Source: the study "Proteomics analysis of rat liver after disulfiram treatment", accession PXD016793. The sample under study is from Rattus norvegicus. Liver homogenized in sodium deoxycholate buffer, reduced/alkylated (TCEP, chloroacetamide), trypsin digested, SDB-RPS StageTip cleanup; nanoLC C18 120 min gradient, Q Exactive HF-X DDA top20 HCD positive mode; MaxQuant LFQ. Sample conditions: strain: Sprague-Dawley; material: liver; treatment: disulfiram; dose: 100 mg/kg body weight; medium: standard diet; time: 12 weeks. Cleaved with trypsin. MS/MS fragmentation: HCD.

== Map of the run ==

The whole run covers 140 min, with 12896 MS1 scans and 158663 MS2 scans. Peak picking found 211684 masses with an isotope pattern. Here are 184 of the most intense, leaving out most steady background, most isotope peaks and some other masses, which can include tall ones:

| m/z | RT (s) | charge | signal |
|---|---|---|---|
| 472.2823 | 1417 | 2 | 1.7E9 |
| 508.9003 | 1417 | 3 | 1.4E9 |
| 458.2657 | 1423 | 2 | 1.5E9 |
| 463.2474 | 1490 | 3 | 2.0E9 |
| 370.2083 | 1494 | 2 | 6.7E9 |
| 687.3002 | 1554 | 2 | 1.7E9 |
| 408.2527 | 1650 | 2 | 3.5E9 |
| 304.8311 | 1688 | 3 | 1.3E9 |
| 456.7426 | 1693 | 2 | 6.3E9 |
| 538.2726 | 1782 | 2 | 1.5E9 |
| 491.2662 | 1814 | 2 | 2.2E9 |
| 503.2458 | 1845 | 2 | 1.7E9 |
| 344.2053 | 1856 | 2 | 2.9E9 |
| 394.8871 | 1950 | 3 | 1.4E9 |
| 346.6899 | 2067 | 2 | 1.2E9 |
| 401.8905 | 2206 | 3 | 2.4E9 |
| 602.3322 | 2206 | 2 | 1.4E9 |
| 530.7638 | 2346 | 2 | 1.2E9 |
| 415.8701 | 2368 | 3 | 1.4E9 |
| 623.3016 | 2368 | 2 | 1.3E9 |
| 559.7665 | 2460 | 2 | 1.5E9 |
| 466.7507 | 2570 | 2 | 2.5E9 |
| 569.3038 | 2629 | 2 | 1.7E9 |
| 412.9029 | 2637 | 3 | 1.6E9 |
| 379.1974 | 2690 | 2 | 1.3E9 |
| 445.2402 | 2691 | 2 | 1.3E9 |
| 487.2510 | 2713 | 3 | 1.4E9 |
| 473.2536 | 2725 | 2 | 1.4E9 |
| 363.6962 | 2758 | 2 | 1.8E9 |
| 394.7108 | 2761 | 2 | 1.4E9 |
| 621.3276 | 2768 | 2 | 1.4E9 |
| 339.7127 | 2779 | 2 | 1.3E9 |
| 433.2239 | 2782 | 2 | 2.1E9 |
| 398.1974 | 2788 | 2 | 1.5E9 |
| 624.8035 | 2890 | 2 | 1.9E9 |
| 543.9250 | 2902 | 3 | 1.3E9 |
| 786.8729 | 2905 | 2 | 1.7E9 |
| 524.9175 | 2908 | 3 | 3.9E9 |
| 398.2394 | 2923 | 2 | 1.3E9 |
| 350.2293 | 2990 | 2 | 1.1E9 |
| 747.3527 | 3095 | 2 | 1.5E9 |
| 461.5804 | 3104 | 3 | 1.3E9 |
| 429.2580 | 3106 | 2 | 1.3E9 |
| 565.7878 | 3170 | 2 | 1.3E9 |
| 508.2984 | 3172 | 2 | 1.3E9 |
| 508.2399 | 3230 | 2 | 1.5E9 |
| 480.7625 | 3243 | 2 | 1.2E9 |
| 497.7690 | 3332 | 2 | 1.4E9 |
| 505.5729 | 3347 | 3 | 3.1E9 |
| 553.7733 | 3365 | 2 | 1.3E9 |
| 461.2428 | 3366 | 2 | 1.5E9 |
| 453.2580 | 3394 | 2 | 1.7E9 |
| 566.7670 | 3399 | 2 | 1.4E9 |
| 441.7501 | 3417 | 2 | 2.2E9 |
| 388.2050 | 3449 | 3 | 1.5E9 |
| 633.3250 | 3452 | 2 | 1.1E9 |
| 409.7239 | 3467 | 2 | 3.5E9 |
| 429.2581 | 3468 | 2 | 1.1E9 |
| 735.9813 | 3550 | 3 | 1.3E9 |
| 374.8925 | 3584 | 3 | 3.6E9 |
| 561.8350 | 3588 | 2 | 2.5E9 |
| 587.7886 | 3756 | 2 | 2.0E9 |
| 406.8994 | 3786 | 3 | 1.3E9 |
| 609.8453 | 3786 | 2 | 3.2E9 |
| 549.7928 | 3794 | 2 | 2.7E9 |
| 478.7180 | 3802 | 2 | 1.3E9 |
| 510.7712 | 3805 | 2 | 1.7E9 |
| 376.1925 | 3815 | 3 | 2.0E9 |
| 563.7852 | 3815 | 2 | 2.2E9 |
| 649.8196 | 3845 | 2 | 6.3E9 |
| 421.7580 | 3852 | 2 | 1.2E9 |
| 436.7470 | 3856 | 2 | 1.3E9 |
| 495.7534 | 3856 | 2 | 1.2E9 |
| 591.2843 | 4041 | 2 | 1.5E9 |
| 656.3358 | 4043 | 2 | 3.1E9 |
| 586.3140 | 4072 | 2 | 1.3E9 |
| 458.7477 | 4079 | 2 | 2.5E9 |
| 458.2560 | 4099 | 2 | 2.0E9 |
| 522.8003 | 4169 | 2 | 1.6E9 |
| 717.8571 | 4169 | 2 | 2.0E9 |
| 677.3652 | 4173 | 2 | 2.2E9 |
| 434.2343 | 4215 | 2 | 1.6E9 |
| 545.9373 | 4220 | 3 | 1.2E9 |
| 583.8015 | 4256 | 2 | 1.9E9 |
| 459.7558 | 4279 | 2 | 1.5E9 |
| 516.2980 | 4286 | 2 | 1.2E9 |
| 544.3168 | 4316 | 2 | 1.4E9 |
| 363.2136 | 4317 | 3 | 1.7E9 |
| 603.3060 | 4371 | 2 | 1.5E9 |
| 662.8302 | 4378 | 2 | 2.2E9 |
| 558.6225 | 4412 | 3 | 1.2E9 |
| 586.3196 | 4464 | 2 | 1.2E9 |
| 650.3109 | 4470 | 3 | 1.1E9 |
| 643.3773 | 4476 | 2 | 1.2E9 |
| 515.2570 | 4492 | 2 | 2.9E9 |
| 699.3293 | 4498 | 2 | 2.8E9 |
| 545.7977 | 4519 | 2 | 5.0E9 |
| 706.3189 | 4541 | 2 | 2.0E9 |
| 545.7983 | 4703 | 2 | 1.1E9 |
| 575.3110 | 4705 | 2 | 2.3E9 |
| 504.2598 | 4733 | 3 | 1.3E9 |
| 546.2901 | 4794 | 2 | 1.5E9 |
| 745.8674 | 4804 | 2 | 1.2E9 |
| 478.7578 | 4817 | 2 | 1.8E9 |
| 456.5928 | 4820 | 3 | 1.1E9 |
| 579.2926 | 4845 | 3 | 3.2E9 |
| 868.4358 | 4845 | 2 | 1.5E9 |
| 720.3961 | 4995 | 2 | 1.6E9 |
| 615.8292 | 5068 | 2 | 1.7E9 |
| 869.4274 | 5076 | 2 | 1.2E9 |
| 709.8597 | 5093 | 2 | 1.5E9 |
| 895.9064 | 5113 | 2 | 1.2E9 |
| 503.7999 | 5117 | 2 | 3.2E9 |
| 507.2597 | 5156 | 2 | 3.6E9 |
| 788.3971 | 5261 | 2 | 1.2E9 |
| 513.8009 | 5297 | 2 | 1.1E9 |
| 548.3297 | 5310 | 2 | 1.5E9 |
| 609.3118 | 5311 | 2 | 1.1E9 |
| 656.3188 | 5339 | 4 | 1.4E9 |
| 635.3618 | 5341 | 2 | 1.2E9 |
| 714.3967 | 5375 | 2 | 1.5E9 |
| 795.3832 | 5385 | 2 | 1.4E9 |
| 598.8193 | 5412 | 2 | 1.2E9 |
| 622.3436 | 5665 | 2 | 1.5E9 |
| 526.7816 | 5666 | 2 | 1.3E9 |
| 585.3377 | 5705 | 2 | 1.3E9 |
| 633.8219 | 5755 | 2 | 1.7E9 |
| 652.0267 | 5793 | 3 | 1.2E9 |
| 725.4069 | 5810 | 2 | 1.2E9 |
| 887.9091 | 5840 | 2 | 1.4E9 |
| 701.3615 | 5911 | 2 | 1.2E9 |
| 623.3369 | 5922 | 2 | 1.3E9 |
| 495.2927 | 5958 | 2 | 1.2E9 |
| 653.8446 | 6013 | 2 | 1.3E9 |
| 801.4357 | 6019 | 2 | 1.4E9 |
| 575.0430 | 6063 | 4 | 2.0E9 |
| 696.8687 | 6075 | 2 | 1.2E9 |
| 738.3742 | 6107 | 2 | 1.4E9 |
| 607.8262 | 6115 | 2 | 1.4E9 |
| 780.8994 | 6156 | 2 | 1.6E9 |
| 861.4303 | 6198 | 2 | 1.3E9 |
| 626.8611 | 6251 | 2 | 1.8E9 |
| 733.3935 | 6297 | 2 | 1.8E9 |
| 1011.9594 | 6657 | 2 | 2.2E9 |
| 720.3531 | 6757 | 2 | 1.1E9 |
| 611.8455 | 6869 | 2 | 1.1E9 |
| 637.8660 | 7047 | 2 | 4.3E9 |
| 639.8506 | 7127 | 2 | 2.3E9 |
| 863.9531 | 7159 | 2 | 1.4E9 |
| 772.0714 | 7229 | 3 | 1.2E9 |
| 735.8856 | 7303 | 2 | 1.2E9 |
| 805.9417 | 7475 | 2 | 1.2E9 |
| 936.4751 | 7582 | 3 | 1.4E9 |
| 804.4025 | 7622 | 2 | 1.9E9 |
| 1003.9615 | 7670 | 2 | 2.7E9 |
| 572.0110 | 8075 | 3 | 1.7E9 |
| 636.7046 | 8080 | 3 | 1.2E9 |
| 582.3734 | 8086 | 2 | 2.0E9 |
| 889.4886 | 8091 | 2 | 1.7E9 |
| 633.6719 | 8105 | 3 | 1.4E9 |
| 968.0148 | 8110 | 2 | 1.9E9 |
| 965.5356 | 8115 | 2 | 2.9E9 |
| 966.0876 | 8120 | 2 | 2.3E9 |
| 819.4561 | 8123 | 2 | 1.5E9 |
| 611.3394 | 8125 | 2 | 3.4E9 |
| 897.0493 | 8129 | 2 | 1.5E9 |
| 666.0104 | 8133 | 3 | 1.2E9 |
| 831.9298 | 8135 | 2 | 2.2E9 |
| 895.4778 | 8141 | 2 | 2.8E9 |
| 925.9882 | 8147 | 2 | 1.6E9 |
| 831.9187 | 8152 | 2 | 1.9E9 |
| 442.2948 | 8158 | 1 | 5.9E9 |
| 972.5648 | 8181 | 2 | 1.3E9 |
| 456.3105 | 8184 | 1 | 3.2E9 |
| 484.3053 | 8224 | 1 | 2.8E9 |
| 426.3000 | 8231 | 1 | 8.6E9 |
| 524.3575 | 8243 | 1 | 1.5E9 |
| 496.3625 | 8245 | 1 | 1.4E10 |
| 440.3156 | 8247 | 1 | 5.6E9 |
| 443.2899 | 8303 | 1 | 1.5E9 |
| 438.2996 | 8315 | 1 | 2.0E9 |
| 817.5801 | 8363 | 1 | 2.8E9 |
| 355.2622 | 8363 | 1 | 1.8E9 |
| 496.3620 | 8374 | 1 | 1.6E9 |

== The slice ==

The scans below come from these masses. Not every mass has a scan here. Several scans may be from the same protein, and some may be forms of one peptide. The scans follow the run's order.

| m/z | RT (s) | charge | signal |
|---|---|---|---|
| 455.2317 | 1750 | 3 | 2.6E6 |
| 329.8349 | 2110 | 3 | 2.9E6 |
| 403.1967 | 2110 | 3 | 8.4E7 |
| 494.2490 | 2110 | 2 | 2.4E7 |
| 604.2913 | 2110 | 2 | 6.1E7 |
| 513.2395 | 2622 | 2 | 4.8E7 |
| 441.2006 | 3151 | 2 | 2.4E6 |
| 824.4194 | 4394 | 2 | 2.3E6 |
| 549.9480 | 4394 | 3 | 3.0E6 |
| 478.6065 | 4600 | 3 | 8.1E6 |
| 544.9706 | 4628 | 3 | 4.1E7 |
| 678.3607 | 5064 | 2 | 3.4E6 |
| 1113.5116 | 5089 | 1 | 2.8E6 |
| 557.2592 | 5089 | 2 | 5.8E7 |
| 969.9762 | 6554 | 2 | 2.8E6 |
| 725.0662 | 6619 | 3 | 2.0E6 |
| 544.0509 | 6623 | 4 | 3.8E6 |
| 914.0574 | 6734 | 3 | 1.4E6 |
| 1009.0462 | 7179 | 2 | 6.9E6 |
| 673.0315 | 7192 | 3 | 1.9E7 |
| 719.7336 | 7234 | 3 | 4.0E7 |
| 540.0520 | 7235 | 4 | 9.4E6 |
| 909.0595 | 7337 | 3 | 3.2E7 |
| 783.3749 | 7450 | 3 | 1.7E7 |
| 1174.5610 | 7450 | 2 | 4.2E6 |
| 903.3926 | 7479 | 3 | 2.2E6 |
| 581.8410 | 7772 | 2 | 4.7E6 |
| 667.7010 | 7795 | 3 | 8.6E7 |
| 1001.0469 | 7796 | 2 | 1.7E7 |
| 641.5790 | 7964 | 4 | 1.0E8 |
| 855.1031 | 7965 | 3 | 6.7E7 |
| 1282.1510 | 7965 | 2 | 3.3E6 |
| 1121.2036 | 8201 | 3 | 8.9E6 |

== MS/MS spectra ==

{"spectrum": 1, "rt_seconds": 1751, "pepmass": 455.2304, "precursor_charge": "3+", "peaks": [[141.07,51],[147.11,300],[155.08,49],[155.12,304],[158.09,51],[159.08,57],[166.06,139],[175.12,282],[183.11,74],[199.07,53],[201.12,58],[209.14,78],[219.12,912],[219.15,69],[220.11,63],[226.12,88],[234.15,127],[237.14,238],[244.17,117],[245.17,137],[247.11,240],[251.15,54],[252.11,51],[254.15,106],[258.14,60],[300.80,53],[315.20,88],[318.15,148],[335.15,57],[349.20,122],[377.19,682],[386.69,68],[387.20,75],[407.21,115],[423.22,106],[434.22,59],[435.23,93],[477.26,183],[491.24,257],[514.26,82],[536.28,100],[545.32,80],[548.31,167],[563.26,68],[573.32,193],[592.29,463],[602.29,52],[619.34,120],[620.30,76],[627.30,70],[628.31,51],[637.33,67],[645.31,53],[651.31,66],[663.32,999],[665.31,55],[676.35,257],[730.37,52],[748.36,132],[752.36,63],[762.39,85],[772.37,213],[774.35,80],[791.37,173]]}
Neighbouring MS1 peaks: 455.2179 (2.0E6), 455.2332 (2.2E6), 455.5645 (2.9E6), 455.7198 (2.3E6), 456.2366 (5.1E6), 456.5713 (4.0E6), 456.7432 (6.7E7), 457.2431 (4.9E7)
Fragment ions: y1 = 147.11 | y4 = 514.26 | y6 = 791.37 | b3 = 377.19 | b5 = 573.32 | y2-H2O = 258.14 | a3 = 349.20 | a5 = 545.32
Interpretation: RGYPVYNHTEK (almost certain)
Looks chimeric with: M[Oxidation]VATGVC[Carbamidomethyl]R/2 at m/z 455.22, with y1 = 175.12 | b2 = 247.11 | y2 = 335.15 | y3 = 434.22 | y4 = 491.24 | y5 = 592.29 | y6 = 663.32 | y7 = 762.39

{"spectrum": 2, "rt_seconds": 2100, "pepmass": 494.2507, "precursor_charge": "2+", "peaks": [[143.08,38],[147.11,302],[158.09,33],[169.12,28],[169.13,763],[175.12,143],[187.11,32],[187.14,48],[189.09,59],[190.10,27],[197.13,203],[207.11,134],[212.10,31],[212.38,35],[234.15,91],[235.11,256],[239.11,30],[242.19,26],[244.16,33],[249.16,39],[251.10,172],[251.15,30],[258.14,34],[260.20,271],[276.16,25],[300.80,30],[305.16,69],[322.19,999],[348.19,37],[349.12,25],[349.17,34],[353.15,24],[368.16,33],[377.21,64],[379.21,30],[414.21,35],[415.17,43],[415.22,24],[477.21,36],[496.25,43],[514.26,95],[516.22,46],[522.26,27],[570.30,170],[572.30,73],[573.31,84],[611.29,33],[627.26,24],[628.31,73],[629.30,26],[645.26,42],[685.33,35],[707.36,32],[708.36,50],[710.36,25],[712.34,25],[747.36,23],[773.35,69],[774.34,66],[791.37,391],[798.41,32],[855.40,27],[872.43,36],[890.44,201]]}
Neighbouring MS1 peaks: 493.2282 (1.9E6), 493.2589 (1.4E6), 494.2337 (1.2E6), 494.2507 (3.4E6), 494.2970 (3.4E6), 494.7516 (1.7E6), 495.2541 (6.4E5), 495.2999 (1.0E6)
Relative to scan 1, this peptide measures about 376.18 Da lighter. Recurring here: scan 1's y1, y4 and y6. Shifted by that mass: that scan's b5 to 197.13 (b2 here).
Fragment ions: y1 = 147.11 | y2 = 276.16 | y3 = 377.21 | y4 = 514.26 | y5 = 628.31 | y6 = 791.37 | y7 = 890.44 | b2 = 197.13 | b5 = 611.29 | b6 = 712.34 | y2-H2O = 258.14 | y4-H2O = 496.25 | y6-H2O = 773.35 | y6-NH3 = 774.34 | y7-H2O = 872.43 | a2 = 169.13 | int(NHT) = 353.15 | int(HTE) = 368.16 | int(YNH) = 415.17 | int(YNHT) = 516.22
Interpretation: PVYNHTEK (almost certain)

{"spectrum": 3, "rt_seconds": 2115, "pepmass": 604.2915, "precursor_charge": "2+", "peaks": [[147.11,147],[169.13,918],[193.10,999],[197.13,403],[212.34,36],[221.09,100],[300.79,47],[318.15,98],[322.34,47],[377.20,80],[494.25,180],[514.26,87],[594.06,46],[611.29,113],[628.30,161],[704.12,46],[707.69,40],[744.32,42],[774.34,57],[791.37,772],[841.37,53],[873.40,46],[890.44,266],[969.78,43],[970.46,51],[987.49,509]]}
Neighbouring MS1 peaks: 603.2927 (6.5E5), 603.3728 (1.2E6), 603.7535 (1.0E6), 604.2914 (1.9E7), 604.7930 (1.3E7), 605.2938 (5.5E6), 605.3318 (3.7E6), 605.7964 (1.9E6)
Compared with scan 1, this peptide measures about 156.10 Da lighter. The peaks in common include scan 1's y1, y4 and y6. Shifted by that mass: that scan's b3 to 221.09 (b2 here).
Fragment ions: y1 = 147.11 | y3 = 377.20 | y4 = 514.26 | y5 = 628.30 | y6 = 791.37 | y7 = 890.44 | y8 = 987.49 | y8++ = 494.25 | b2 = 221.09 | b3 = 318.15 | y6-NH3 = 774.34 | y7-NH3 = 873.40 | y8-NH3 = 970.46 | a2 = 193.10 | int(PV-CO) = 169.13 | int(PV) = 197.13 | int(PVYNH) = 611.29
Interpretation: GYPVYNHTEK (almost certain)

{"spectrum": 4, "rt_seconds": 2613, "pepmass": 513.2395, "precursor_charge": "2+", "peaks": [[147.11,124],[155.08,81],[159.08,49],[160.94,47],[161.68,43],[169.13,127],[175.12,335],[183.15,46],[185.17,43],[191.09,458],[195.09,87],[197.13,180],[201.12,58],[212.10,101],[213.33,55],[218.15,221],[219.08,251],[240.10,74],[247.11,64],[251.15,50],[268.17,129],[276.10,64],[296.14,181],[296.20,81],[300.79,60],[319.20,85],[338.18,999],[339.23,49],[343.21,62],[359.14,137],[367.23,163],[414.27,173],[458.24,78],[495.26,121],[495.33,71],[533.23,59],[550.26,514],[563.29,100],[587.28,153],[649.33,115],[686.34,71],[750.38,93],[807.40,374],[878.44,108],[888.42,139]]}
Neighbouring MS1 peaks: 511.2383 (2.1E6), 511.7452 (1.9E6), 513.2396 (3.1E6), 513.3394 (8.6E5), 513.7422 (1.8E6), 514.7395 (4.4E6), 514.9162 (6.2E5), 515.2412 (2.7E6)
Fragment ions: y1 = 175.12 | y2 = 338.18 | y4 = 550.26 | y5 = 649.33 | y6 = 750.38 | y7 = 807.40 | y8 = 878.44 | b2 = 219.08 | b3 = 276.10 | y4-NH3 = 533.23 | b2-CH4SO = 155.08 | b3-CH4SO = 212.10 | b4-H2O = 359.14 | a2 = 191.09 | int(GT) = 159.08 | int(VP-CO) = 169.13 | int(VP) = 197.13 | int(TV) = 201.12
Interpretation: M[Oxidation]AGTVPDYR (almost certain)

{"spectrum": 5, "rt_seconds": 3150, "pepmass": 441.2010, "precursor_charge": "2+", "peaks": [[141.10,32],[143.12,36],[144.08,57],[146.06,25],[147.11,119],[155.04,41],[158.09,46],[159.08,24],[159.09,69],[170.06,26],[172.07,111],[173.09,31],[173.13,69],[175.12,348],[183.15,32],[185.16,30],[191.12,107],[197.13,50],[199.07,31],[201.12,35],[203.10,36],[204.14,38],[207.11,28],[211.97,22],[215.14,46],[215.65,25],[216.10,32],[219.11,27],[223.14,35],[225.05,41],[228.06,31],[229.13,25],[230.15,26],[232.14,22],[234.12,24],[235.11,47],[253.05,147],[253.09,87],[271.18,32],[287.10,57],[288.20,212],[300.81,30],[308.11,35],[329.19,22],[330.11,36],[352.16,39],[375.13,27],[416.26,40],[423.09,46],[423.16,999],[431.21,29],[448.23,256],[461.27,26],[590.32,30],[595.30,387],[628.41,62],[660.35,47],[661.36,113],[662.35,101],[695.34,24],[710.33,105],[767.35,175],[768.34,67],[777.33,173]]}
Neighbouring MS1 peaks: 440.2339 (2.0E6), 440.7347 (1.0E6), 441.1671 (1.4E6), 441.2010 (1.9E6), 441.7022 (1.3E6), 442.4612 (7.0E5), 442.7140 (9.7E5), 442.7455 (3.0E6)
Fragment ions: y1 = 175.12 | y2 = 288.20 | y3 = 448.23 | y4 = 595.30 | y5 = 710.33 | y6 = 767.35 | b2 = 172.07 | b3 = 287.10 | y1-NH3 = 158.09 | y2-NH3 = 271.18 | y3-NH3 = 431.21 | b2-NH3 = 155.04 | a2 = 144.08
Interpretation: NGDFC[Carbamidomethyl]IR (almost certain)

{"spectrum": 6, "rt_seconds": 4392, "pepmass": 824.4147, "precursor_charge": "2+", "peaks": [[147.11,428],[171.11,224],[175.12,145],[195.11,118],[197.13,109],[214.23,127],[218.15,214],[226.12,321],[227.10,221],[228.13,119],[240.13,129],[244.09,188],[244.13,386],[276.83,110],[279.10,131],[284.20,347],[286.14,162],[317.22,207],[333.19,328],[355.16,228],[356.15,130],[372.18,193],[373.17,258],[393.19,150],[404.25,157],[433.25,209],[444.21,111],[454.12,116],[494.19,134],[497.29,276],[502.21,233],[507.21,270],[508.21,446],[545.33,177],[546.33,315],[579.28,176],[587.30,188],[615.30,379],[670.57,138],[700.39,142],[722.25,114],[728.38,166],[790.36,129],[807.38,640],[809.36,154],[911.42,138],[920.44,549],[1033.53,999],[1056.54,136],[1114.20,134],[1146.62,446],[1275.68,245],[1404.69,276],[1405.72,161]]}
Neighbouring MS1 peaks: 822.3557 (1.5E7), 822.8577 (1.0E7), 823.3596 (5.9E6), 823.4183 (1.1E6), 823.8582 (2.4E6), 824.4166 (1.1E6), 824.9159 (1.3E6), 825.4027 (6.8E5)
Fragment ions: y1 = 147.11 | y4 = 404.25 | y7 = 807.38 | y8 = 920.44 | y9 = 1033.53 | y10 = 1146.62 | y11 = 1275.68 | y12 = 1404.69 | b2 = 244.13 | b3 = 373.17 | b4 = 502.21 | b5 = 615.30 | b6 = 728.38 | b2-H2O = 226.12 | b2-NH3 = 227.10 | b3-H2O = 355.16 | b3-NH3 = 356.15 | a5 = 587.30 | a6 = 700.39 | int(DQ) = 244.09 | int(EEI) = 372.18
Interpretation: DKEEILIC[Carbamidomethyl]DQASVK (almost certain)

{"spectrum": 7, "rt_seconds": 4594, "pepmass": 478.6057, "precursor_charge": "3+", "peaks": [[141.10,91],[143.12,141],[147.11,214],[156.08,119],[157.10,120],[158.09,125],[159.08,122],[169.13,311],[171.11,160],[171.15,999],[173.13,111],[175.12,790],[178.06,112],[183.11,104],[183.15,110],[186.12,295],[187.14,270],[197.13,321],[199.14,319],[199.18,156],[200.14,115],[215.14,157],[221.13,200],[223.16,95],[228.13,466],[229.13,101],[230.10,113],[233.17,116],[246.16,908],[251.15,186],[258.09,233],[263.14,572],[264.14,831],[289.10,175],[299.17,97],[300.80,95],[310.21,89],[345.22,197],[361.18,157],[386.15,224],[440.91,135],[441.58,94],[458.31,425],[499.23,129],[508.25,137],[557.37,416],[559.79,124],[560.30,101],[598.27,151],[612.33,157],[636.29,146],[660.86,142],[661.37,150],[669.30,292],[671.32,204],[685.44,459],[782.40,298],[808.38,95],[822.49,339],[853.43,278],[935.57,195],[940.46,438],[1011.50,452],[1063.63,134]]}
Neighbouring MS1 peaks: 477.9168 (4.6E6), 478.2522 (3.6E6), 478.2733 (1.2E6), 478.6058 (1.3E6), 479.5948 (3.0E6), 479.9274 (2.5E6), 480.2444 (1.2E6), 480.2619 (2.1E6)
Fragment ions: y1 = 175.12 | y2 = 246.16 | y3 = 345.22 | y4 = 458.31 | y5 = 557.37 | y6 = 685.44 | y7 = 822.49 | y8 = 935.57 | y9 = 1063.63 | y10++ = 612.33 | y11++ = 660.86 | y11+++ = 440.91 | b4 = 499.23 | y1-NH3 = 158.09 | y2-NH3 = 229.13 | a2 = 183.15 | int(PC[Carbamidomethyl]Q) = 386.15 | int(PC[Carbamidomethyl]QLH) = 636.29 | y11++ iso1 = 661.37
Interpretation: LPC[Carbamidomethyl]QLHQVIVAR (almost certain)

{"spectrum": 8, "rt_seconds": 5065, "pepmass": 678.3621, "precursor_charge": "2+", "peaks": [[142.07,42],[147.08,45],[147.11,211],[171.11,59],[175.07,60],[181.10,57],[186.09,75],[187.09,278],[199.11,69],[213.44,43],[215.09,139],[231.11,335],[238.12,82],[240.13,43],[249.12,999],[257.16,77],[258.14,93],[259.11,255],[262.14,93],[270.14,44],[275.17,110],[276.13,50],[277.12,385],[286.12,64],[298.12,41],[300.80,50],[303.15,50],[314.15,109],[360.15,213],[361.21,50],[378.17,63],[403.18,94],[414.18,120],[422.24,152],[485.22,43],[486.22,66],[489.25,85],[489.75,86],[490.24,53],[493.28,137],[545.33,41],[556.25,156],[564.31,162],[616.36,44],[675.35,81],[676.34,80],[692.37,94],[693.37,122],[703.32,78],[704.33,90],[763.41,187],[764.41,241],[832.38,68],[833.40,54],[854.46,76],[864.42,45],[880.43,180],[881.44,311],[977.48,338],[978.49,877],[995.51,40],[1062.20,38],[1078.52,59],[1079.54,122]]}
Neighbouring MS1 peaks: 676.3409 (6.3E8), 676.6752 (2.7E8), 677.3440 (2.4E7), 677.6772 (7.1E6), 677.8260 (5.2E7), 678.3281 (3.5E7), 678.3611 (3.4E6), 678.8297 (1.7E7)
Fragment ions: y1 = 147.11 | y2 = 262.14 | y3 = 361.21 | y5 = 545.33 | y6 = 616.36 | y8 = 854.46 | b2 = 175.07 | b4 = 403.18 | b10 = 995.51 | b3-H2O = 270.14 | b9-H2O = 864.42 | b10-H2O++ = 489.25 | a2 = 147.08 | b10-H2O++ iso1 = 489.75
Interpretation: SSLDVTHAALVDK (highly likely)

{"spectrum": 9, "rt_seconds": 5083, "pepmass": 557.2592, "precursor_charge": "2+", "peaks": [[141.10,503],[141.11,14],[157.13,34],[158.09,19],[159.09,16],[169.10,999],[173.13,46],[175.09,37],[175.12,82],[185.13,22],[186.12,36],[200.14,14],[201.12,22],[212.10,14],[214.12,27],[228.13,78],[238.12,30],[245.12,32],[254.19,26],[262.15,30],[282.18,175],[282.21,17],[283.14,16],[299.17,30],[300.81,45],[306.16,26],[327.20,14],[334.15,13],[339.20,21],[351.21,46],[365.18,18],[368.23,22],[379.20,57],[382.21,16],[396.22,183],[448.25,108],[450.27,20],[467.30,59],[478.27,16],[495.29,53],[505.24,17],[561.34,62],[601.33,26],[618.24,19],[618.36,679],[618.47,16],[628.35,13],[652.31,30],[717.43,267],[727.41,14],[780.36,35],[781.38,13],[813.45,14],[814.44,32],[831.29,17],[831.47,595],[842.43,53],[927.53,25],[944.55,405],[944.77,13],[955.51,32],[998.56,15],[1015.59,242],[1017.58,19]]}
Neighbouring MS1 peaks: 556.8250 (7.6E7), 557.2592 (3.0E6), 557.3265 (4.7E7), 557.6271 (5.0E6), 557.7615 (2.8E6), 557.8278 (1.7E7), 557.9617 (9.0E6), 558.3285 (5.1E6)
Fragment ions: y1 = 175.12 | y5 = 505.24 | y6 = 652.31 | y7 = 780.36 | b2 = 334.15 | y1-NH3 = 158.09 | a2 = 306.16 | immonium W = 159.09
Interpretation: FWQFGGSER (highly likely)

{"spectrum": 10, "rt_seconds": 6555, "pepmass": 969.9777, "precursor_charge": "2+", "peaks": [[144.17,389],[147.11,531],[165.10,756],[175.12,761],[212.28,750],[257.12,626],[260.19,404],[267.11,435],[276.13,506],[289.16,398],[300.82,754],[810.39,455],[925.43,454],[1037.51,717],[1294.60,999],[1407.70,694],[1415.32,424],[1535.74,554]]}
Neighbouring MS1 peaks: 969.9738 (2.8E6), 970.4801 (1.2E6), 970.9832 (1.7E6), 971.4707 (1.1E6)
Fragment ions: y1 = 175.12 | y2 = 289.16 | y7 = 810.39 | y9 = 1037.51 | y11 = 1294.60 | y12 = 1407.70 | y13 = 1535.74 | b2 = 276.13 | int(QQ) = 257.12
Interpretation: FQQQLEQLNSMGFVNR (almost certain)

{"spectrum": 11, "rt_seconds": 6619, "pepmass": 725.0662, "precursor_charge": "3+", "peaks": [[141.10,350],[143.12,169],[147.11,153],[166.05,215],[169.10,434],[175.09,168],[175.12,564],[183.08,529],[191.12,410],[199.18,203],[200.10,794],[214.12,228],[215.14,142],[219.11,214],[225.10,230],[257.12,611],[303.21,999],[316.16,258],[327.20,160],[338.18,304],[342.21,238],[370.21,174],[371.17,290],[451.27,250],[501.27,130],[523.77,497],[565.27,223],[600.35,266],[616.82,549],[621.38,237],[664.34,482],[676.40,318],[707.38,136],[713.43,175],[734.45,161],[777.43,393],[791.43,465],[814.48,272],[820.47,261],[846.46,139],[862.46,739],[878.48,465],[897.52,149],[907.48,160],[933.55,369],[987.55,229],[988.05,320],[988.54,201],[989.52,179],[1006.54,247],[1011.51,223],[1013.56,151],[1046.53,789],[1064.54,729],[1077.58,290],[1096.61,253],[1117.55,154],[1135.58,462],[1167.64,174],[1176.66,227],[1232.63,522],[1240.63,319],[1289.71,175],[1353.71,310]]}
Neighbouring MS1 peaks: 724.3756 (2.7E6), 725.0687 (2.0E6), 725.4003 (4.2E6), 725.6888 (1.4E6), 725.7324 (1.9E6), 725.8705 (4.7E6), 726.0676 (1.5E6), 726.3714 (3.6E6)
Fragment ions: y1 = 175.12 | y2 = 303.21 | y4 = 565.27 | y5 = 664.34 | y6 = 777.43 | y7 = 878.48 | y8 = 1006.54 | y9 = 1077.58 | y10 = 1240.63 | y11 = 1353.71 | y17++ = 987.55 | b2 = 200.10 | b3 = 257.12 | b4 = 370.21 | b7 = 707.38 | b8 = 820.47 | b9 = 933.55 | b10 = 1096.61 | b11 = 1167.64 | y4-CH4SO = 501.27 | y6-CH4SO = 713.43 | y7-CH4SO = 814.48 | y8-H2O = 988.54 | y8-NH3 = 989.52 | y11-CH4SO = 1289.71 | b2-NH3 = 183.08 | a4 = 342.21 | int(ISH) = 338.18 | int(LISH) = 451.27 | y17++ iso1 = 988.05
Interpretation: AQGLISHIIYAQTLVM[Oxidation]DKR (almost certain)

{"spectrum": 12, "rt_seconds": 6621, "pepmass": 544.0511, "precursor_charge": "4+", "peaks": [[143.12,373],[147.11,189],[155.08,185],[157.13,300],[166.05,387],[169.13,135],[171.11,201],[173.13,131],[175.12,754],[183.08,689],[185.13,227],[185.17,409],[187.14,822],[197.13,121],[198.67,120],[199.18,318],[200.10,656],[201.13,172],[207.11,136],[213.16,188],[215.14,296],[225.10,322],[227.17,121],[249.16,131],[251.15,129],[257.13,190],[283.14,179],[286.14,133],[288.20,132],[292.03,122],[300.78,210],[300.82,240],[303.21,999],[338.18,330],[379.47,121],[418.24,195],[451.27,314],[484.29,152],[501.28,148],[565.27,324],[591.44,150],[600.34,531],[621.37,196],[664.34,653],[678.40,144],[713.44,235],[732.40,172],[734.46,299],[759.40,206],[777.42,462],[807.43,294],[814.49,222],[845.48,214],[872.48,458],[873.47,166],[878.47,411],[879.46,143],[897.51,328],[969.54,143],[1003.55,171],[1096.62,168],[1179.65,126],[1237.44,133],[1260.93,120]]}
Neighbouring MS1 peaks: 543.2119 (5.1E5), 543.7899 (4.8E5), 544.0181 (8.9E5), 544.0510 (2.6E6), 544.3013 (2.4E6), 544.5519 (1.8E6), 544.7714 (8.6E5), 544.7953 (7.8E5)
Same neutral mass as scan 11, in a different charge state and at about the same time. Shared peaks include scan 11's b3, b10, y1, y2, y4, y5, y6 and y7.
Fragment ions: y1 = 175.12 | y2 = 303.21 | y3 = 418.24 | y4 = 565.27 | y4++ = 283.14 | y5 = 664.34 | y6 = 777.42 | y7 = 878.47 | b2 = 200.10 | b3 = 257.13 | b10 = 1096.62 | y4-CH4SO = 501.28 | y5-CH4SO = 600.34 | b2-NH3 = 183.08 | int(ISH) = 338.18 | int(LISH) = 451.27
Interpretation: AQGLISHIIYAQTLVM[Oxidation]DKR (almost certain)

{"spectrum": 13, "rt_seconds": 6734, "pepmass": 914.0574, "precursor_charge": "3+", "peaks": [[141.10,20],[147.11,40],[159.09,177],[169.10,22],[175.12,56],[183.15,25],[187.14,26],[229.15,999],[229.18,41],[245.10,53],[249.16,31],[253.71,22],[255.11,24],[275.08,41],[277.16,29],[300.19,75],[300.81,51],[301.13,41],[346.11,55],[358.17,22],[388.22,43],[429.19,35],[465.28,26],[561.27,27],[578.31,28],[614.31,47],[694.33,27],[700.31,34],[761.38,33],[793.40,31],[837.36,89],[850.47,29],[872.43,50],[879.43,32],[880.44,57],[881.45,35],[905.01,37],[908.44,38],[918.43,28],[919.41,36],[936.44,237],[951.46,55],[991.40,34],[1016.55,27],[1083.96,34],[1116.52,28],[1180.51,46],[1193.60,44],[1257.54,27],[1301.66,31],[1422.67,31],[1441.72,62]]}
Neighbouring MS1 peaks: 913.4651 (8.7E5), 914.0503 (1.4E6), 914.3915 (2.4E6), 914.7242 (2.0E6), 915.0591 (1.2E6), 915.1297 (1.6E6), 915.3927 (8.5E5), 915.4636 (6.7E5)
Fragment ions: y2 = 229.15 | y3 = 300.19 | b6 = 700.31 | b7 = 837.36 | b8 = 936.44 | b10 = 1180.51 | b17++ = 1083.96 | b8-CH4SO = 872.43 | b8-H2O = 918.43 | b8-NH3 = 919.41 | a8 = 908.44 | int(AP-CO) = 141.10 | int(AP) = 169.10 | int(PM[Oxidation]) = 245.10 | int(NC[Carbamidomethyl]) = 275.08 | int(WN) = 301.13 | int(NC[Carbamidomethyl]A) = 346.11 | int(WNQ) = 429.19 | immonium W = 159.09
Interpretation: M[Oxidation]SHTLNHVPM[Oxidation]PC[Carbamidomethyl]DWNQWNC[Carbamidomethyl]APL (highly likely)

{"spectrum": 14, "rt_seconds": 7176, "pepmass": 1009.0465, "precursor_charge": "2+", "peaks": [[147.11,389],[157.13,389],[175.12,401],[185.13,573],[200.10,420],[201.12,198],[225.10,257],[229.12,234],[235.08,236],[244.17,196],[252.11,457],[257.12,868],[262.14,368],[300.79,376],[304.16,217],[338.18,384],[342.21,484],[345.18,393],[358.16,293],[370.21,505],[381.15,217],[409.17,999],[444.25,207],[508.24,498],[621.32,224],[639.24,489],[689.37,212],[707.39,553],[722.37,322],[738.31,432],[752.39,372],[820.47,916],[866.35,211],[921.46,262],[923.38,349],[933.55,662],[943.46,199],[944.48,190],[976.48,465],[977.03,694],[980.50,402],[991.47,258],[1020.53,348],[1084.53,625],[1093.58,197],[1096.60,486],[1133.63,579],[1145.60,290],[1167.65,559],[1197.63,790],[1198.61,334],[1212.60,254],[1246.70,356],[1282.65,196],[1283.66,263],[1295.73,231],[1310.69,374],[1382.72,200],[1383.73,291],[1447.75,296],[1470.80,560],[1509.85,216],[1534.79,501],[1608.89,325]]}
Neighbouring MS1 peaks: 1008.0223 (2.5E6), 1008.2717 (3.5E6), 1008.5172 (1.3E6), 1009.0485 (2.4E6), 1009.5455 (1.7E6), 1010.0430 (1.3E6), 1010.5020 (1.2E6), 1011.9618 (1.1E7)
Compared with scan 12, this peptide measures about 156.10 Da lighter. Recurring here: that scan's b2 and b3. Shifted by that mass: that scan's y2 to 147.11 (y1 here), y3 to 262.14 (y2 here), y4 to 409.17 (y3 here), y5 to 508.24 (y4 here), y6 to 621.32 (y5 here).
Fragment ions: y1 = 147.11 | y2 = 262.14 | y3 = 409.17 | y4 = 508.24 | y5 = 621.32 | y6 = 722.37 | y8 = 921.46 | y9 = 1084.53 | y10 = 1197.63 | y11 = 1310.69 | y12 = 1447.75 | y13 = 1534.79 | b2 = 200.10 | b3 = 257.12 | b4 = 370.21 | b7 = 707.39 | b8 = 820.47 | b9 = 933.55 | b10 = 1096.60 | b11 = 1167.65 | b12 = 1295.73 | b14 = 1509.85 | b15 = 1608.89 | y3-CH4SO = 345.18 | y4-CH4SO = 444.25 | y9-CH4SO = 1020.53 | y11-CH4SO = 1246.70 | y13-CH4SO = 1470.80 | b7-H2O = 689.37 | a4 = 342.21 | int(IS) = 201.12 | int(SH) = 225.10 | int(ISH) = 338.18
Interpretation: AQGLISHIIYAQTLVM[Oxidation]DK (almost certain)

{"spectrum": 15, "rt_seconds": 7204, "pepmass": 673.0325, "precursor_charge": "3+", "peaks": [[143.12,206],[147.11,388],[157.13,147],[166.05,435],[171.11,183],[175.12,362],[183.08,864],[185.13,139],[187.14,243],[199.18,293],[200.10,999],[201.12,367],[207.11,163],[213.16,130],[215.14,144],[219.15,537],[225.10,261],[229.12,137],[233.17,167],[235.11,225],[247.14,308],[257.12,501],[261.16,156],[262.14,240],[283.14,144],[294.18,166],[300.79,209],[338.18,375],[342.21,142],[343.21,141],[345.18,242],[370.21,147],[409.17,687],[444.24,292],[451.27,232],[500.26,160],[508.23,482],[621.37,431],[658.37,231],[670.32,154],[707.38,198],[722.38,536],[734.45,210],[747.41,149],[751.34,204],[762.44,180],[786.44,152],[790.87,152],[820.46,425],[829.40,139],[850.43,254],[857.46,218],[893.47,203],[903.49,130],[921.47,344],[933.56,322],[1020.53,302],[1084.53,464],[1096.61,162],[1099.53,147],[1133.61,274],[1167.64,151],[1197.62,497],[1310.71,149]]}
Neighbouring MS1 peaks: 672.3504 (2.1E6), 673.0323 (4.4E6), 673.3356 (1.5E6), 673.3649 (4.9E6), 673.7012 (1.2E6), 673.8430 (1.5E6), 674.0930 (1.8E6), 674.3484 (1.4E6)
The same neutral mass as scan 14, in a different charge state and at about the same time. Shared peaks include that scan's y1, y2, y3, y6, y8, y9, y10 and y11.
Fragment ions: y1 = 147.11 | y2 = 262.14 | y3 = 409.17 | y6 = 722.38 | y7 = 850.43 | y8 = 921.47 | y9 = 1084.53 | y10 = 1197.62 | y11 = 1310.71 | b2 = 200.10 | b3 = 257.12 | b4 = 370.21 | b7 = 707.38 | b8 = 820.46 | b9 = 933.56 | b10 = 1096.61 | b11 = 1167.64 | y3-CH4SO = 345.18 | y4-CH4SO = 444.24 | y6-CH4SO = 658.37 | b2-NH3 = 183.08 | a4 = 342.21 | int(GL-CO) = 143.12 | int(GL) = 171.11 | int(TL-CO) = 187.14 | int(IS) = 201.12 | int(YA-CO) = 207.11 | int(LV) = 213.16 | int(TL) = 215.14 | int(SH) = 225.10 | int(YA) = 235.11 | int(ISH) = 338.18 | int(LISH) = 451.27
Interpretation: AQGLISHIIYAQTLVM[Oxidation]DK (almost certain)

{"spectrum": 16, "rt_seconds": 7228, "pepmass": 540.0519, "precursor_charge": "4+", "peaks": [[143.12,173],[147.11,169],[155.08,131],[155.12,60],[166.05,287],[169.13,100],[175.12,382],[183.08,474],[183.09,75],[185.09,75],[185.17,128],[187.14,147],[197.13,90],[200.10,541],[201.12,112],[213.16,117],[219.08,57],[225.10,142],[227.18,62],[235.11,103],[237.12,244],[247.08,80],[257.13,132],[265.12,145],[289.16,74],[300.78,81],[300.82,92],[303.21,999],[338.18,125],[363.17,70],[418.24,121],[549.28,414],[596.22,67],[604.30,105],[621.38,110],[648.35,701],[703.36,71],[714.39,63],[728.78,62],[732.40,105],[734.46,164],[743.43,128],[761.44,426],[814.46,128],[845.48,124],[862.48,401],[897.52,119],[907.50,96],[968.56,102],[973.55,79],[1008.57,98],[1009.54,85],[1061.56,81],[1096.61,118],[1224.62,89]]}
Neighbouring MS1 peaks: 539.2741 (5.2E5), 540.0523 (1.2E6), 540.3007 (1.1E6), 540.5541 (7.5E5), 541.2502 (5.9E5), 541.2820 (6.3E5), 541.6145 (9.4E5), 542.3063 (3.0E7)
Compared with scan 12, the neutral mass is about 16.00 Da lighter. The peaks in common include scan 12's b2, b3, b10, y1, y2 and y3. Shifted by that mass: scan 12's y4 to 549.28, y5 to 648.35, y6 to 761.44, y7 to 862.48.
Fragment ions: y1 = 175.12 | y2 = 303.21 | y3 = 418.24 | y4 = 549.28 | y5 = 648.35 | y6 = 761.44 | y7 = 862.48 | b2 = 200.10 | b3 = 257.13 | b10 = 1096.61 | b2-NH3 = 183.08 | int(LV-CO) = 185.17 | int(IS) = 201.12 | int(LV) = 213.16 | int(MD-CO) = 219.08 | int(SH) = 225.10 | int(LI) = 227.18 | int(YA) = 235.11 | int(MD) = 247.08 | int(ISH) = 338.18 | int(YAQ) = 363.17
Interpretation: AQGLISHIIYAQTLVMDKR (almost certain)

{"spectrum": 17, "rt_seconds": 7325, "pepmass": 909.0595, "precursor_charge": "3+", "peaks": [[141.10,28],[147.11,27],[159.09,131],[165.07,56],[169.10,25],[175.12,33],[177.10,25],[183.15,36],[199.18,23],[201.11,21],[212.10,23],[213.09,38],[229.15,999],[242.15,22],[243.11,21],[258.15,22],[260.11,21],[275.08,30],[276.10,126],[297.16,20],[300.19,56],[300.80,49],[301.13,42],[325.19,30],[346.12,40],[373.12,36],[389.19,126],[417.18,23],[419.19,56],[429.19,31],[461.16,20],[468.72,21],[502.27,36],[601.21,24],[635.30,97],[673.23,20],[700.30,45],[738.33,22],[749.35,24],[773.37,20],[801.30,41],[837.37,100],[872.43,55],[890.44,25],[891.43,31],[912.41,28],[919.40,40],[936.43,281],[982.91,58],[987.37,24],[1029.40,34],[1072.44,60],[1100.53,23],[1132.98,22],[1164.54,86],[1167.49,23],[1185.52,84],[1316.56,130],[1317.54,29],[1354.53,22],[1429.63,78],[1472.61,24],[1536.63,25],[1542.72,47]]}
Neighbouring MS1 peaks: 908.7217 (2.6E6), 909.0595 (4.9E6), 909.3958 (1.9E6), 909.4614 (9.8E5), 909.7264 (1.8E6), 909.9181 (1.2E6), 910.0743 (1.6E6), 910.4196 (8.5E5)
Fragment ions: y2 = 229.15 | y3 = 300.19 | b6 = 700.30 | b7 = 837.37 | b7++ = 419.19 | b8 = 936.43 | b8++ = 468.72 | b10 = 1164.54 | b13 = 1536.63 | b16++ = 982.91 | b18++ = 1132.98 | b8-CH4SO = 872.43 | b8-NH3 = 919.40 | b10-CH4SO = 1100.53 | int(AP-CO) = 141.10 | int(AP) = 169.10 | int(NQ) = 243.11 | int(NC[Carbamidomethyl]) = 275.08 | int(WN) = 301.13 | int(NC[Carbamidomethyl]A) = 346.12 | int(PC[Carbamidomethyl]D) = 373.12 | int(WNQ) = 429.19 | int(WNC[Carbamidomethyl]) = 461.16 | int(PMPC[Carbamidomethyl]D) = 601.21 | int(PC[Carbamidomethyl]DWN) = 673.23 | int(PC[Carbamidomethyl]DWNQ) = 801.30 | immonium W = 159.09
Interpretation: M[Oxidation]SHTLNHVPMPC[Carbamidomethyl]DWNQWNC[Carbamidomethyl]APL at M+1 (highly likely)

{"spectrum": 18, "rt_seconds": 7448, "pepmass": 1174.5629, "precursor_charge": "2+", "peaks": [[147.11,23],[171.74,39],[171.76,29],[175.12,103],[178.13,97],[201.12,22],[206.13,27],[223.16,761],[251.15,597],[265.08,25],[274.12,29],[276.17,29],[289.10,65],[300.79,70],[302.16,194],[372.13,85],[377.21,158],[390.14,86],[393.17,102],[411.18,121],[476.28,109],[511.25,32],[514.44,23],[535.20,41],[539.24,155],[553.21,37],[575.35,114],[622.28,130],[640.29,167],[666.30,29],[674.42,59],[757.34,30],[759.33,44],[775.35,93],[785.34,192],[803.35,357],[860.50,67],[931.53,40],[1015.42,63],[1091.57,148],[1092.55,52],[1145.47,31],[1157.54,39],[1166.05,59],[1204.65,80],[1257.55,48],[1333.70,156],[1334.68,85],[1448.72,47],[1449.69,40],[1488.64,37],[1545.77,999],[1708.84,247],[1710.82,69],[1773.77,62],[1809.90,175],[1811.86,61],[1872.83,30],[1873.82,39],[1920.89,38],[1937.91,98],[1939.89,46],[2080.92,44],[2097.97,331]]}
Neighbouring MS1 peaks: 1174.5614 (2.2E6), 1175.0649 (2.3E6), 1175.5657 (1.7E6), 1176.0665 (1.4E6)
Fragment ions: y1 = 175.12 | y2 = 276.17 | y3 = 377.21 | y4 = 476.28 | y5 = 575.35 | y6 = 674.42 | y7 = 860.50 | y8 = 931.53 | y9 = 1091.57 | y10 = 1204.65 | y11 = 1333.70 | y12 = 1448.72 | y13 = 1545.77 | y14 = 1708.84 | y15 = 1809.90 | y17 = 2097.97 | b2 = 251.15 | b3 = 411.18 | b4 = 539.24 | b5 = 640.29 | b6 = 803.35 | b8 = 1015.42 | b10 = 1257.55 | b12 = 1488.64 | b14 = 1773.77 | b15 = 1872.83 | y16-NH3 = 1920.89 | y17-NH3 = 2080.92 | b3-H2O = 393.17 | b5-H2O = 622.28 | b6-H2O = 785.34 | a2 = 223.16 | a4 = 511.25 | a6 = 775.35 | prec-NH3++ = 1166.05 | int(VT) = 201.12 | int(IC[Carbamidomethyl]) = 274.12 | int(C[Carbamidomethyl]Q) = 289.10 | int(C[Carbamidomethyl]QT-H2O) = 372.13 | int(C[Carbamidomethyl]QT) = 390.14
Interpretation: HIC[Carbamidomethyl]QTYPDEIC[Carbamidomethyl]AWVVVTTR (almost certain)

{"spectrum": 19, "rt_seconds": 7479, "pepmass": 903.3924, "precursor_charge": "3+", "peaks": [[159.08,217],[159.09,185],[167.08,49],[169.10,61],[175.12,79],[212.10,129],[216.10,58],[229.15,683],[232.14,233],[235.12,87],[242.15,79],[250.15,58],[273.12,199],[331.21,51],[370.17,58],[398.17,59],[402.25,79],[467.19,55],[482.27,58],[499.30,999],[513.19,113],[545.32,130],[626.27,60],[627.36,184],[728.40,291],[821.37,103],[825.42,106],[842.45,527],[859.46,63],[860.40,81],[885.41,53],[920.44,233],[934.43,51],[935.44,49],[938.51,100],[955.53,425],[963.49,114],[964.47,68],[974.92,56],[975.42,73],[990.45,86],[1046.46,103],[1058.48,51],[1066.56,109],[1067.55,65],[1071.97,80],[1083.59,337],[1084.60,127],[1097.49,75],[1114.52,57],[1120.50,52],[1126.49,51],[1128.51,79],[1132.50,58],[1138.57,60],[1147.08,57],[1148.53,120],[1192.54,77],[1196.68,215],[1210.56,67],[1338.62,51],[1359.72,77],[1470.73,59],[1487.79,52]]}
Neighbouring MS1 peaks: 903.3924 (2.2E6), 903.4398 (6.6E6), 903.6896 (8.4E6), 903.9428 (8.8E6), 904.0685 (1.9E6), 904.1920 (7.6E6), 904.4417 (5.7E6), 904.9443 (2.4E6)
Fragment ions: y2 = 229.15 | y18++ = 1126.49 | b7 = 821.37 | b8 = 920.44 | b10 = 1148.53 | b16++ = 974.92 | immonium W = 159.09 | b16++ iso1 = 975.42
Interpretation: MSHTLNHVPMPC[Carbamidomethyl]DWNQWNC[Carbamidomethyl]APL (highly likely)

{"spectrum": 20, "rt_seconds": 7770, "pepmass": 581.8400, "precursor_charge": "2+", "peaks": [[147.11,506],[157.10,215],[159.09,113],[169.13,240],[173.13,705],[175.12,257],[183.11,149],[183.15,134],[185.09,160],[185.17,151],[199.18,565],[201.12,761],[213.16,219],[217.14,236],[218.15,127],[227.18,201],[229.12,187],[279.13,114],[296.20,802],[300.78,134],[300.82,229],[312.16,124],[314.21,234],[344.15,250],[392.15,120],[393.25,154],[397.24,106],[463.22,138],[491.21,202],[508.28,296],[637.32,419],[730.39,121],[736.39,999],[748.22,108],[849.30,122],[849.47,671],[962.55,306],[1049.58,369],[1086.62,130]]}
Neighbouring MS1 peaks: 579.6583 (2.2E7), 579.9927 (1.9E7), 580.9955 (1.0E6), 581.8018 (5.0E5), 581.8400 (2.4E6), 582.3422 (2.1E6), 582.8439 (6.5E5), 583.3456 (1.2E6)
Fragment ions: y1 = 147.11 | y3 = 393.25 | y4 = 508.28 | y5 = 637.32 | y6 = 736.39 | y7 = 849.47 | y8 = 962.55 | y9 = 1049.58 | b2 = 201.12 | b3 = 314.21 | b2-H2O = 183.11 | b3-H2O = 296.20 | a2 = 173.13 | int(IV-CO) = 185.17 | int(LI-CO) = 199.18 | int(IV) = 213.16 | int(LI) = 227.18 | int(VE) = 229.12 | int(VED) = 344.15 | int(EDF) = 392.15 | int(VEDF) = 491.21
Interpretation: LSLIVEDFVK (almost certain)

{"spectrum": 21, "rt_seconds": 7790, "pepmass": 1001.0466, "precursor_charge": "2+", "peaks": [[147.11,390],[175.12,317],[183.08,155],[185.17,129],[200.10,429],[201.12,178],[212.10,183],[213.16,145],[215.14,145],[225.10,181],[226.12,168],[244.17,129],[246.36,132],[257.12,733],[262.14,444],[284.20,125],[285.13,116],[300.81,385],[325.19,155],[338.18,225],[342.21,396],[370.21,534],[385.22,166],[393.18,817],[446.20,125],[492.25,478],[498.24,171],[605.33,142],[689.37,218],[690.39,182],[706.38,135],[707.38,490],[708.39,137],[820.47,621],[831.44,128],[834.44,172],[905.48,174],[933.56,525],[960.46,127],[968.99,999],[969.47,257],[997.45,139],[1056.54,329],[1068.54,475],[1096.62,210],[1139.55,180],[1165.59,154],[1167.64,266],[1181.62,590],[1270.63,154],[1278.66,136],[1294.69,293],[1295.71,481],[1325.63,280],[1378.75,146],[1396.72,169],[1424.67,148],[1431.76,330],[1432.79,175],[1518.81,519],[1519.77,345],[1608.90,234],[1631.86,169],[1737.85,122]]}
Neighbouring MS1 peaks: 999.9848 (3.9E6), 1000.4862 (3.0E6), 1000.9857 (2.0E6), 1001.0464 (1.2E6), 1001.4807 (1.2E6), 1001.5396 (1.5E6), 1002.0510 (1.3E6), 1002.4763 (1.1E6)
Relative to scan 15, the neutral mass is about 16.00 Da lighter. Shared peaks include scan 15's b4, b7, b8, b9, b10, b11, y1 and y2. Moved by the same mass: that scan's y3 to 393.18, y6 to 706.38, y7 to 834.44, y8 to 905.48, y9 to 1068.54.
Fragment ions: y1 = 147.11 | y2 = 262.14 | y3 = 393.18 | y4 = 492.25 | y5 = 605.33 | y6 = 706.38 | y7 = 834.44 | y8 = 905.48 | y9 = 1068.54 | y10 = 1181.62 | y11 = 1294.69 | y12 = 1431.76 | y14 = 1631.86 | b2 = 200.10 | b3 = 257.12 | b4 = 370.21 | b7 = 707.38 | b8 = 820.47 | b9 = 933.56 | b10 = 1096.62 | b11 = 1167.64 | b12 = 1295.71 | b15 = 1608.90 | b2-NH3 = 183.08 | b7-H2O = 689.37 | b13-H2O = 1378.75 | a4 = 342.21 | int(LV-CO) = 185.17 | int(IS) = 201.12 | int(LV) = 213.16 | int(TL) = 215.14 | int(SH) = 225.10 | int(GLI) = 284.20 | int(ISH) = 338.18
Interpretation: AQGLISHIIYAQTLVMDK (almost certain)

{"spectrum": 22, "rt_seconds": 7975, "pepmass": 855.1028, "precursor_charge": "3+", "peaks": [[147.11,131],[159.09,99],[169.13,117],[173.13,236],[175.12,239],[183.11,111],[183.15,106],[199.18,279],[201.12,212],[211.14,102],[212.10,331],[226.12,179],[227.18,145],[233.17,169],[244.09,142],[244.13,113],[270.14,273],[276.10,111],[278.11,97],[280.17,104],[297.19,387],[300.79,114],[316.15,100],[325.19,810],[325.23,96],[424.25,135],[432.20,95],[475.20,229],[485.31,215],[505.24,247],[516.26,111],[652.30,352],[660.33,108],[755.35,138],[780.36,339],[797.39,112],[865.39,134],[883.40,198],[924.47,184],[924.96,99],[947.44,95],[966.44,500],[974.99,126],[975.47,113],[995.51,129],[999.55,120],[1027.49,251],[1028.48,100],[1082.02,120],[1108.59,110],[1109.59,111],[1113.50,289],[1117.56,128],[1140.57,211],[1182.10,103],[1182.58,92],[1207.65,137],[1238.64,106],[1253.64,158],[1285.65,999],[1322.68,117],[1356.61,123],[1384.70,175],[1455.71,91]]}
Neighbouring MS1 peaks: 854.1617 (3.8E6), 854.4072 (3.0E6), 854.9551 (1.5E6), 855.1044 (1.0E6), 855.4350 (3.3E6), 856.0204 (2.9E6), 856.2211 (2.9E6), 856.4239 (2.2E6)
Relative to scan 9, this peptide measures about 1449.78 Da heavier. The peaks in common include scan 9's y1, y5, y6 and y7.
Fragment ions: y1 = 175.12 | y5 = 505.24 | y6 = 652.30 | y7 = 780.36 | y8 = 966.44 | y9 = 1113.50 | y11 = 1356.61 | y12 = 1455.71 | y17++ = 974.99 | y19++ = 1082.02 | y21++ = 1182.10 | b2 = 201.12 | b5 = 516.26 | b9 = 924.47 | b10 = 995.51 | b11 = 1108.59 | b12 = 1207.65 | b13 = 1322.68 | b2-H2O = 183.11 | b3-H2O = 270.14 | a2 = 173.13 | int(SLD) = 316.15 | immonium W = 159.09 | b11 iso1 = 1109.59
Interpretation: LSSLDVTHAALVDKFWQFGGSER (almost certain)

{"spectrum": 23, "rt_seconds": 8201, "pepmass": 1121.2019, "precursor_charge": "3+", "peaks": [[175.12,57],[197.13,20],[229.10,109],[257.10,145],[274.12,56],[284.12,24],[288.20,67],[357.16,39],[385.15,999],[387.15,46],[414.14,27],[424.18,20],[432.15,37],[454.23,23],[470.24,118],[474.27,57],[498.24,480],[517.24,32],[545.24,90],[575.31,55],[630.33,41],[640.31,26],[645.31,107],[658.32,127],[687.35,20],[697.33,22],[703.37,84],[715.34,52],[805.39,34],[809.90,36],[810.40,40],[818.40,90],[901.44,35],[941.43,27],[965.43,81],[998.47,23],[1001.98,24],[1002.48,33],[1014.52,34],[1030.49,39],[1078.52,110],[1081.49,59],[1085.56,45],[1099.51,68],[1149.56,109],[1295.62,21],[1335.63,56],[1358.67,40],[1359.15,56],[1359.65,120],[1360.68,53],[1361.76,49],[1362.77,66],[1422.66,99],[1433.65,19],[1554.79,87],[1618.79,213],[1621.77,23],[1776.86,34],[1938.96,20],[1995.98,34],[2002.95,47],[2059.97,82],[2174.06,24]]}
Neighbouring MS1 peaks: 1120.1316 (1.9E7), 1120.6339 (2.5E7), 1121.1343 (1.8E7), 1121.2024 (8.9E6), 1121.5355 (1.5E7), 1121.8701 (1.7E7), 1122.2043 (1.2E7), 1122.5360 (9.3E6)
Fragment ions: y1 = 175.12 | y2 = 288.20 | y4 = 474.27 | y5 = 575.31 | y6 = 703.37 | y7 = 818.40 | y8 = 965.43 | y9 = 1078.52 | y10 = 1149.56 | y11 = 1335.63 | y12 = 1422.66 | y14 = 1618.79 | y14++ = 809.90 | y16 = 1776.86 | y18 = 2002.95 | y18++ = 1001.98 | y19 = 2059.97 | y19++ = 1030.49 | y25++ = 1359.15 | b2 = 257.10 | b3 = 385.15 | b4 = 498.24 | b5 = 645.31 | b12 = 1359.65 | y8-CH4SO = 901.44 | y9-CH4SO = 1014.52 | y10-CH4SO = 1085.56 | y12-CH4SO = 1358.67 | y14-CH4SO = 1554.79 | y18-CH4SO = 1938.96 | y19-CH4SO = 1995.98 | a2 = 229.10 | a3 = 357.16 | a4 = 470.24 | int(PV) = 197.13 | int(C[Carbamidomethyl]L) = 274.12 | int(GPE) = 284.12 | int(PSSC[Carbamidomethyl]) = 432.15 | int(PSSC[Carbamidomethyl]L) = 545.24 | int(PSSC[Carbamidomethyl]LL) = 658.32 | y14++ iso1 = 810.40 | y18++ iso1 = 1002.48
Interpretation: C[Pyro-carbamidomethyl]IQIFPSSC[Carbamidomethyl]LLGPEGTPVSWALM[Oxidation]DQTGEIR (more likely than not)

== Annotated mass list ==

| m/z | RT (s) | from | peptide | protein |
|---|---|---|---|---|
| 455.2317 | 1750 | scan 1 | RGYPVYNHTEK | Glyatl1 |
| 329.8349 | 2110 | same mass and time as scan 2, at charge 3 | PVYNHTEK | Glyatl1 |
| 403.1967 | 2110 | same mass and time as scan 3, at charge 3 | GYPVYNHTEK | Glyatl1 |
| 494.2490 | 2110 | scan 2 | PVYNHTEK | Glyatl1 |
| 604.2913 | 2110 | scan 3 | GYPVYNHTEK | Glyatl1 |
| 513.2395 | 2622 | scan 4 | M[Oxidation]AGTVPDYR | Glyatl1 |
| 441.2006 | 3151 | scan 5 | NGDFC[Carbamidomethyl]IR | Capn2 |
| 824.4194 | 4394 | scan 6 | DKEEILIC[Carbamidomethyl]DQASVK | Ubqln4 |
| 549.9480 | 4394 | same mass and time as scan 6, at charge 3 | DKEEILIC[Carbamidomethyl]DQASVK | Ubqln4 |
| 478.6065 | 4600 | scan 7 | LPC[Carbamidomethyl]QLHQVIVAR | Capn2 |
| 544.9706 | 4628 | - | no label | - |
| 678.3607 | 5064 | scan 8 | SSLDVTHAALVDK | Glyatl1 |
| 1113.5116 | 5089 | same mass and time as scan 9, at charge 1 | FWQFGGSER | Glyatl1 |
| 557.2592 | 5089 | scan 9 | FWQFGGSER | Glyatl1 |
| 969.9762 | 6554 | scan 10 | FQQQLEQLNSMGFVNR | Ubqln4 |
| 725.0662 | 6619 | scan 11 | AQGLISHIIYAQTLVM[Oxidation]DKR | Glyatl1 |
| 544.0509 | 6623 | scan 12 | AQGLISHIIYAQTLVM[Oxidation]DKR | Glyatl1 |
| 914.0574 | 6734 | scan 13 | M[Oxidation]SHTLNHVPM[Oxidation]PC[Carbamidomethyl]DWNQWNC[Carbamidomethyl]APL | Glyatl1 |
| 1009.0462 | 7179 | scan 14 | AQGLISHIIYAQTLVM[Oxidation]DK | Glyatl1 |
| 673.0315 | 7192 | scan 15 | AQGLISHIIYAQTLVM[Oxidation]DK | Glyatl1 |
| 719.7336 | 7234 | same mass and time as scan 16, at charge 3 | AQGLISHIIYAQTLVMDKR | Glyatl1 |
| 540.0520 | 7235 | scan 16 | AQGLISHIIYAQTLVMDKR | Glyatl1 |
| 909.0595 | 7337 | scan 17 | M[Oxidation]SHTLNHVPMPC[Carbamidomethyl]DWNQWNC[Carbamidomethyl]APL at M+1 | Glyatl1 |
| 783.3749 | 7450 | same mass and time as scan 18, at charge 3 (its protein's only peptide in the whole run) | HIC[Carbamidomethyl]QTYPDEIC[Carbamidomethyl]AWVVVTTR | Urinary protein 3 (P83121) (rests on one peptide) |
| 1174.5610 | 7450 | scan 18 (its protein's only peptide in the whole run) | HIC[Carbamidomethyl]QTYPDEIC[Carbamidomethyl]AWVVVTTR | Urinary protein 3 (P83121) (rests on one peptide) |
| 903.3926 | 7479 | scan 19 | MSHTLNHVPMPC[Carbamidomethyl]DWNQWNC[Carbamidomethyl]APL | Glyatl1 |
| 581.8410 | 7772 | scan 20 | LSLIVEDFVK | Gatd1 |
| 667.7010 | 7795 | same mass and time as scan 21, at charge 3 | AQGLISHIIYAQTLVMDK | Glyatl1 |
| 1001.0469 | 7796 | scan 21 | AQGLISHIIYAQTLVMDK | Glyatl1 |
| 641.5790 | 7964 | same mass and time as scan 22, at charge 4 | LSSLDVTHAALVDKFWQFGGSER | Glyatl1 |
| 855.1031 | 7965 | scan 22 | LSSLDVTHAALVDKFWQFGGSER | Glyatl1 |
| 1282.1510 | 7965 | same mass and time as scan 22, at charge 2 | LSSLDVTHAALVDKFWQFGGSER | Glyatl1 |
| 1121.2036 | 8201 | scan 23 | C[Pyro-carbamidomethyl]IQIFPSSC[Carbamidomethyl]LLGPEGTPVSWALM[Oxidation]DQTGEIR (uncertain) | Glyatl1, if the peptide is right |

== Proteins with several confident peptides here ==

- Scans 1, 2, 3, 4, 8, 9, 11, 12, 13, 14, 15, 16, 17, 19, 21 and 22: 10 peptides of Glycine N-acyltransferase-like protein (Glyatl1, B1H250). These scans cover residues 170-192, 230-267 and 275-296 of its 296 residues. Scan 23 may belong here too.
- Scans 5 and 7: 2 peptides of Calpain-2 catalytic subunit (Capn2, Q07009). These scans cover residues 494-500 and 638-649 of its 700 residues.
- Scans 6 and 10: 2 peptides of Ubiquilin-4 (Ubqln4, D4A3P1). These scans cover residues 22-35 and 553-568 of its 595 residues.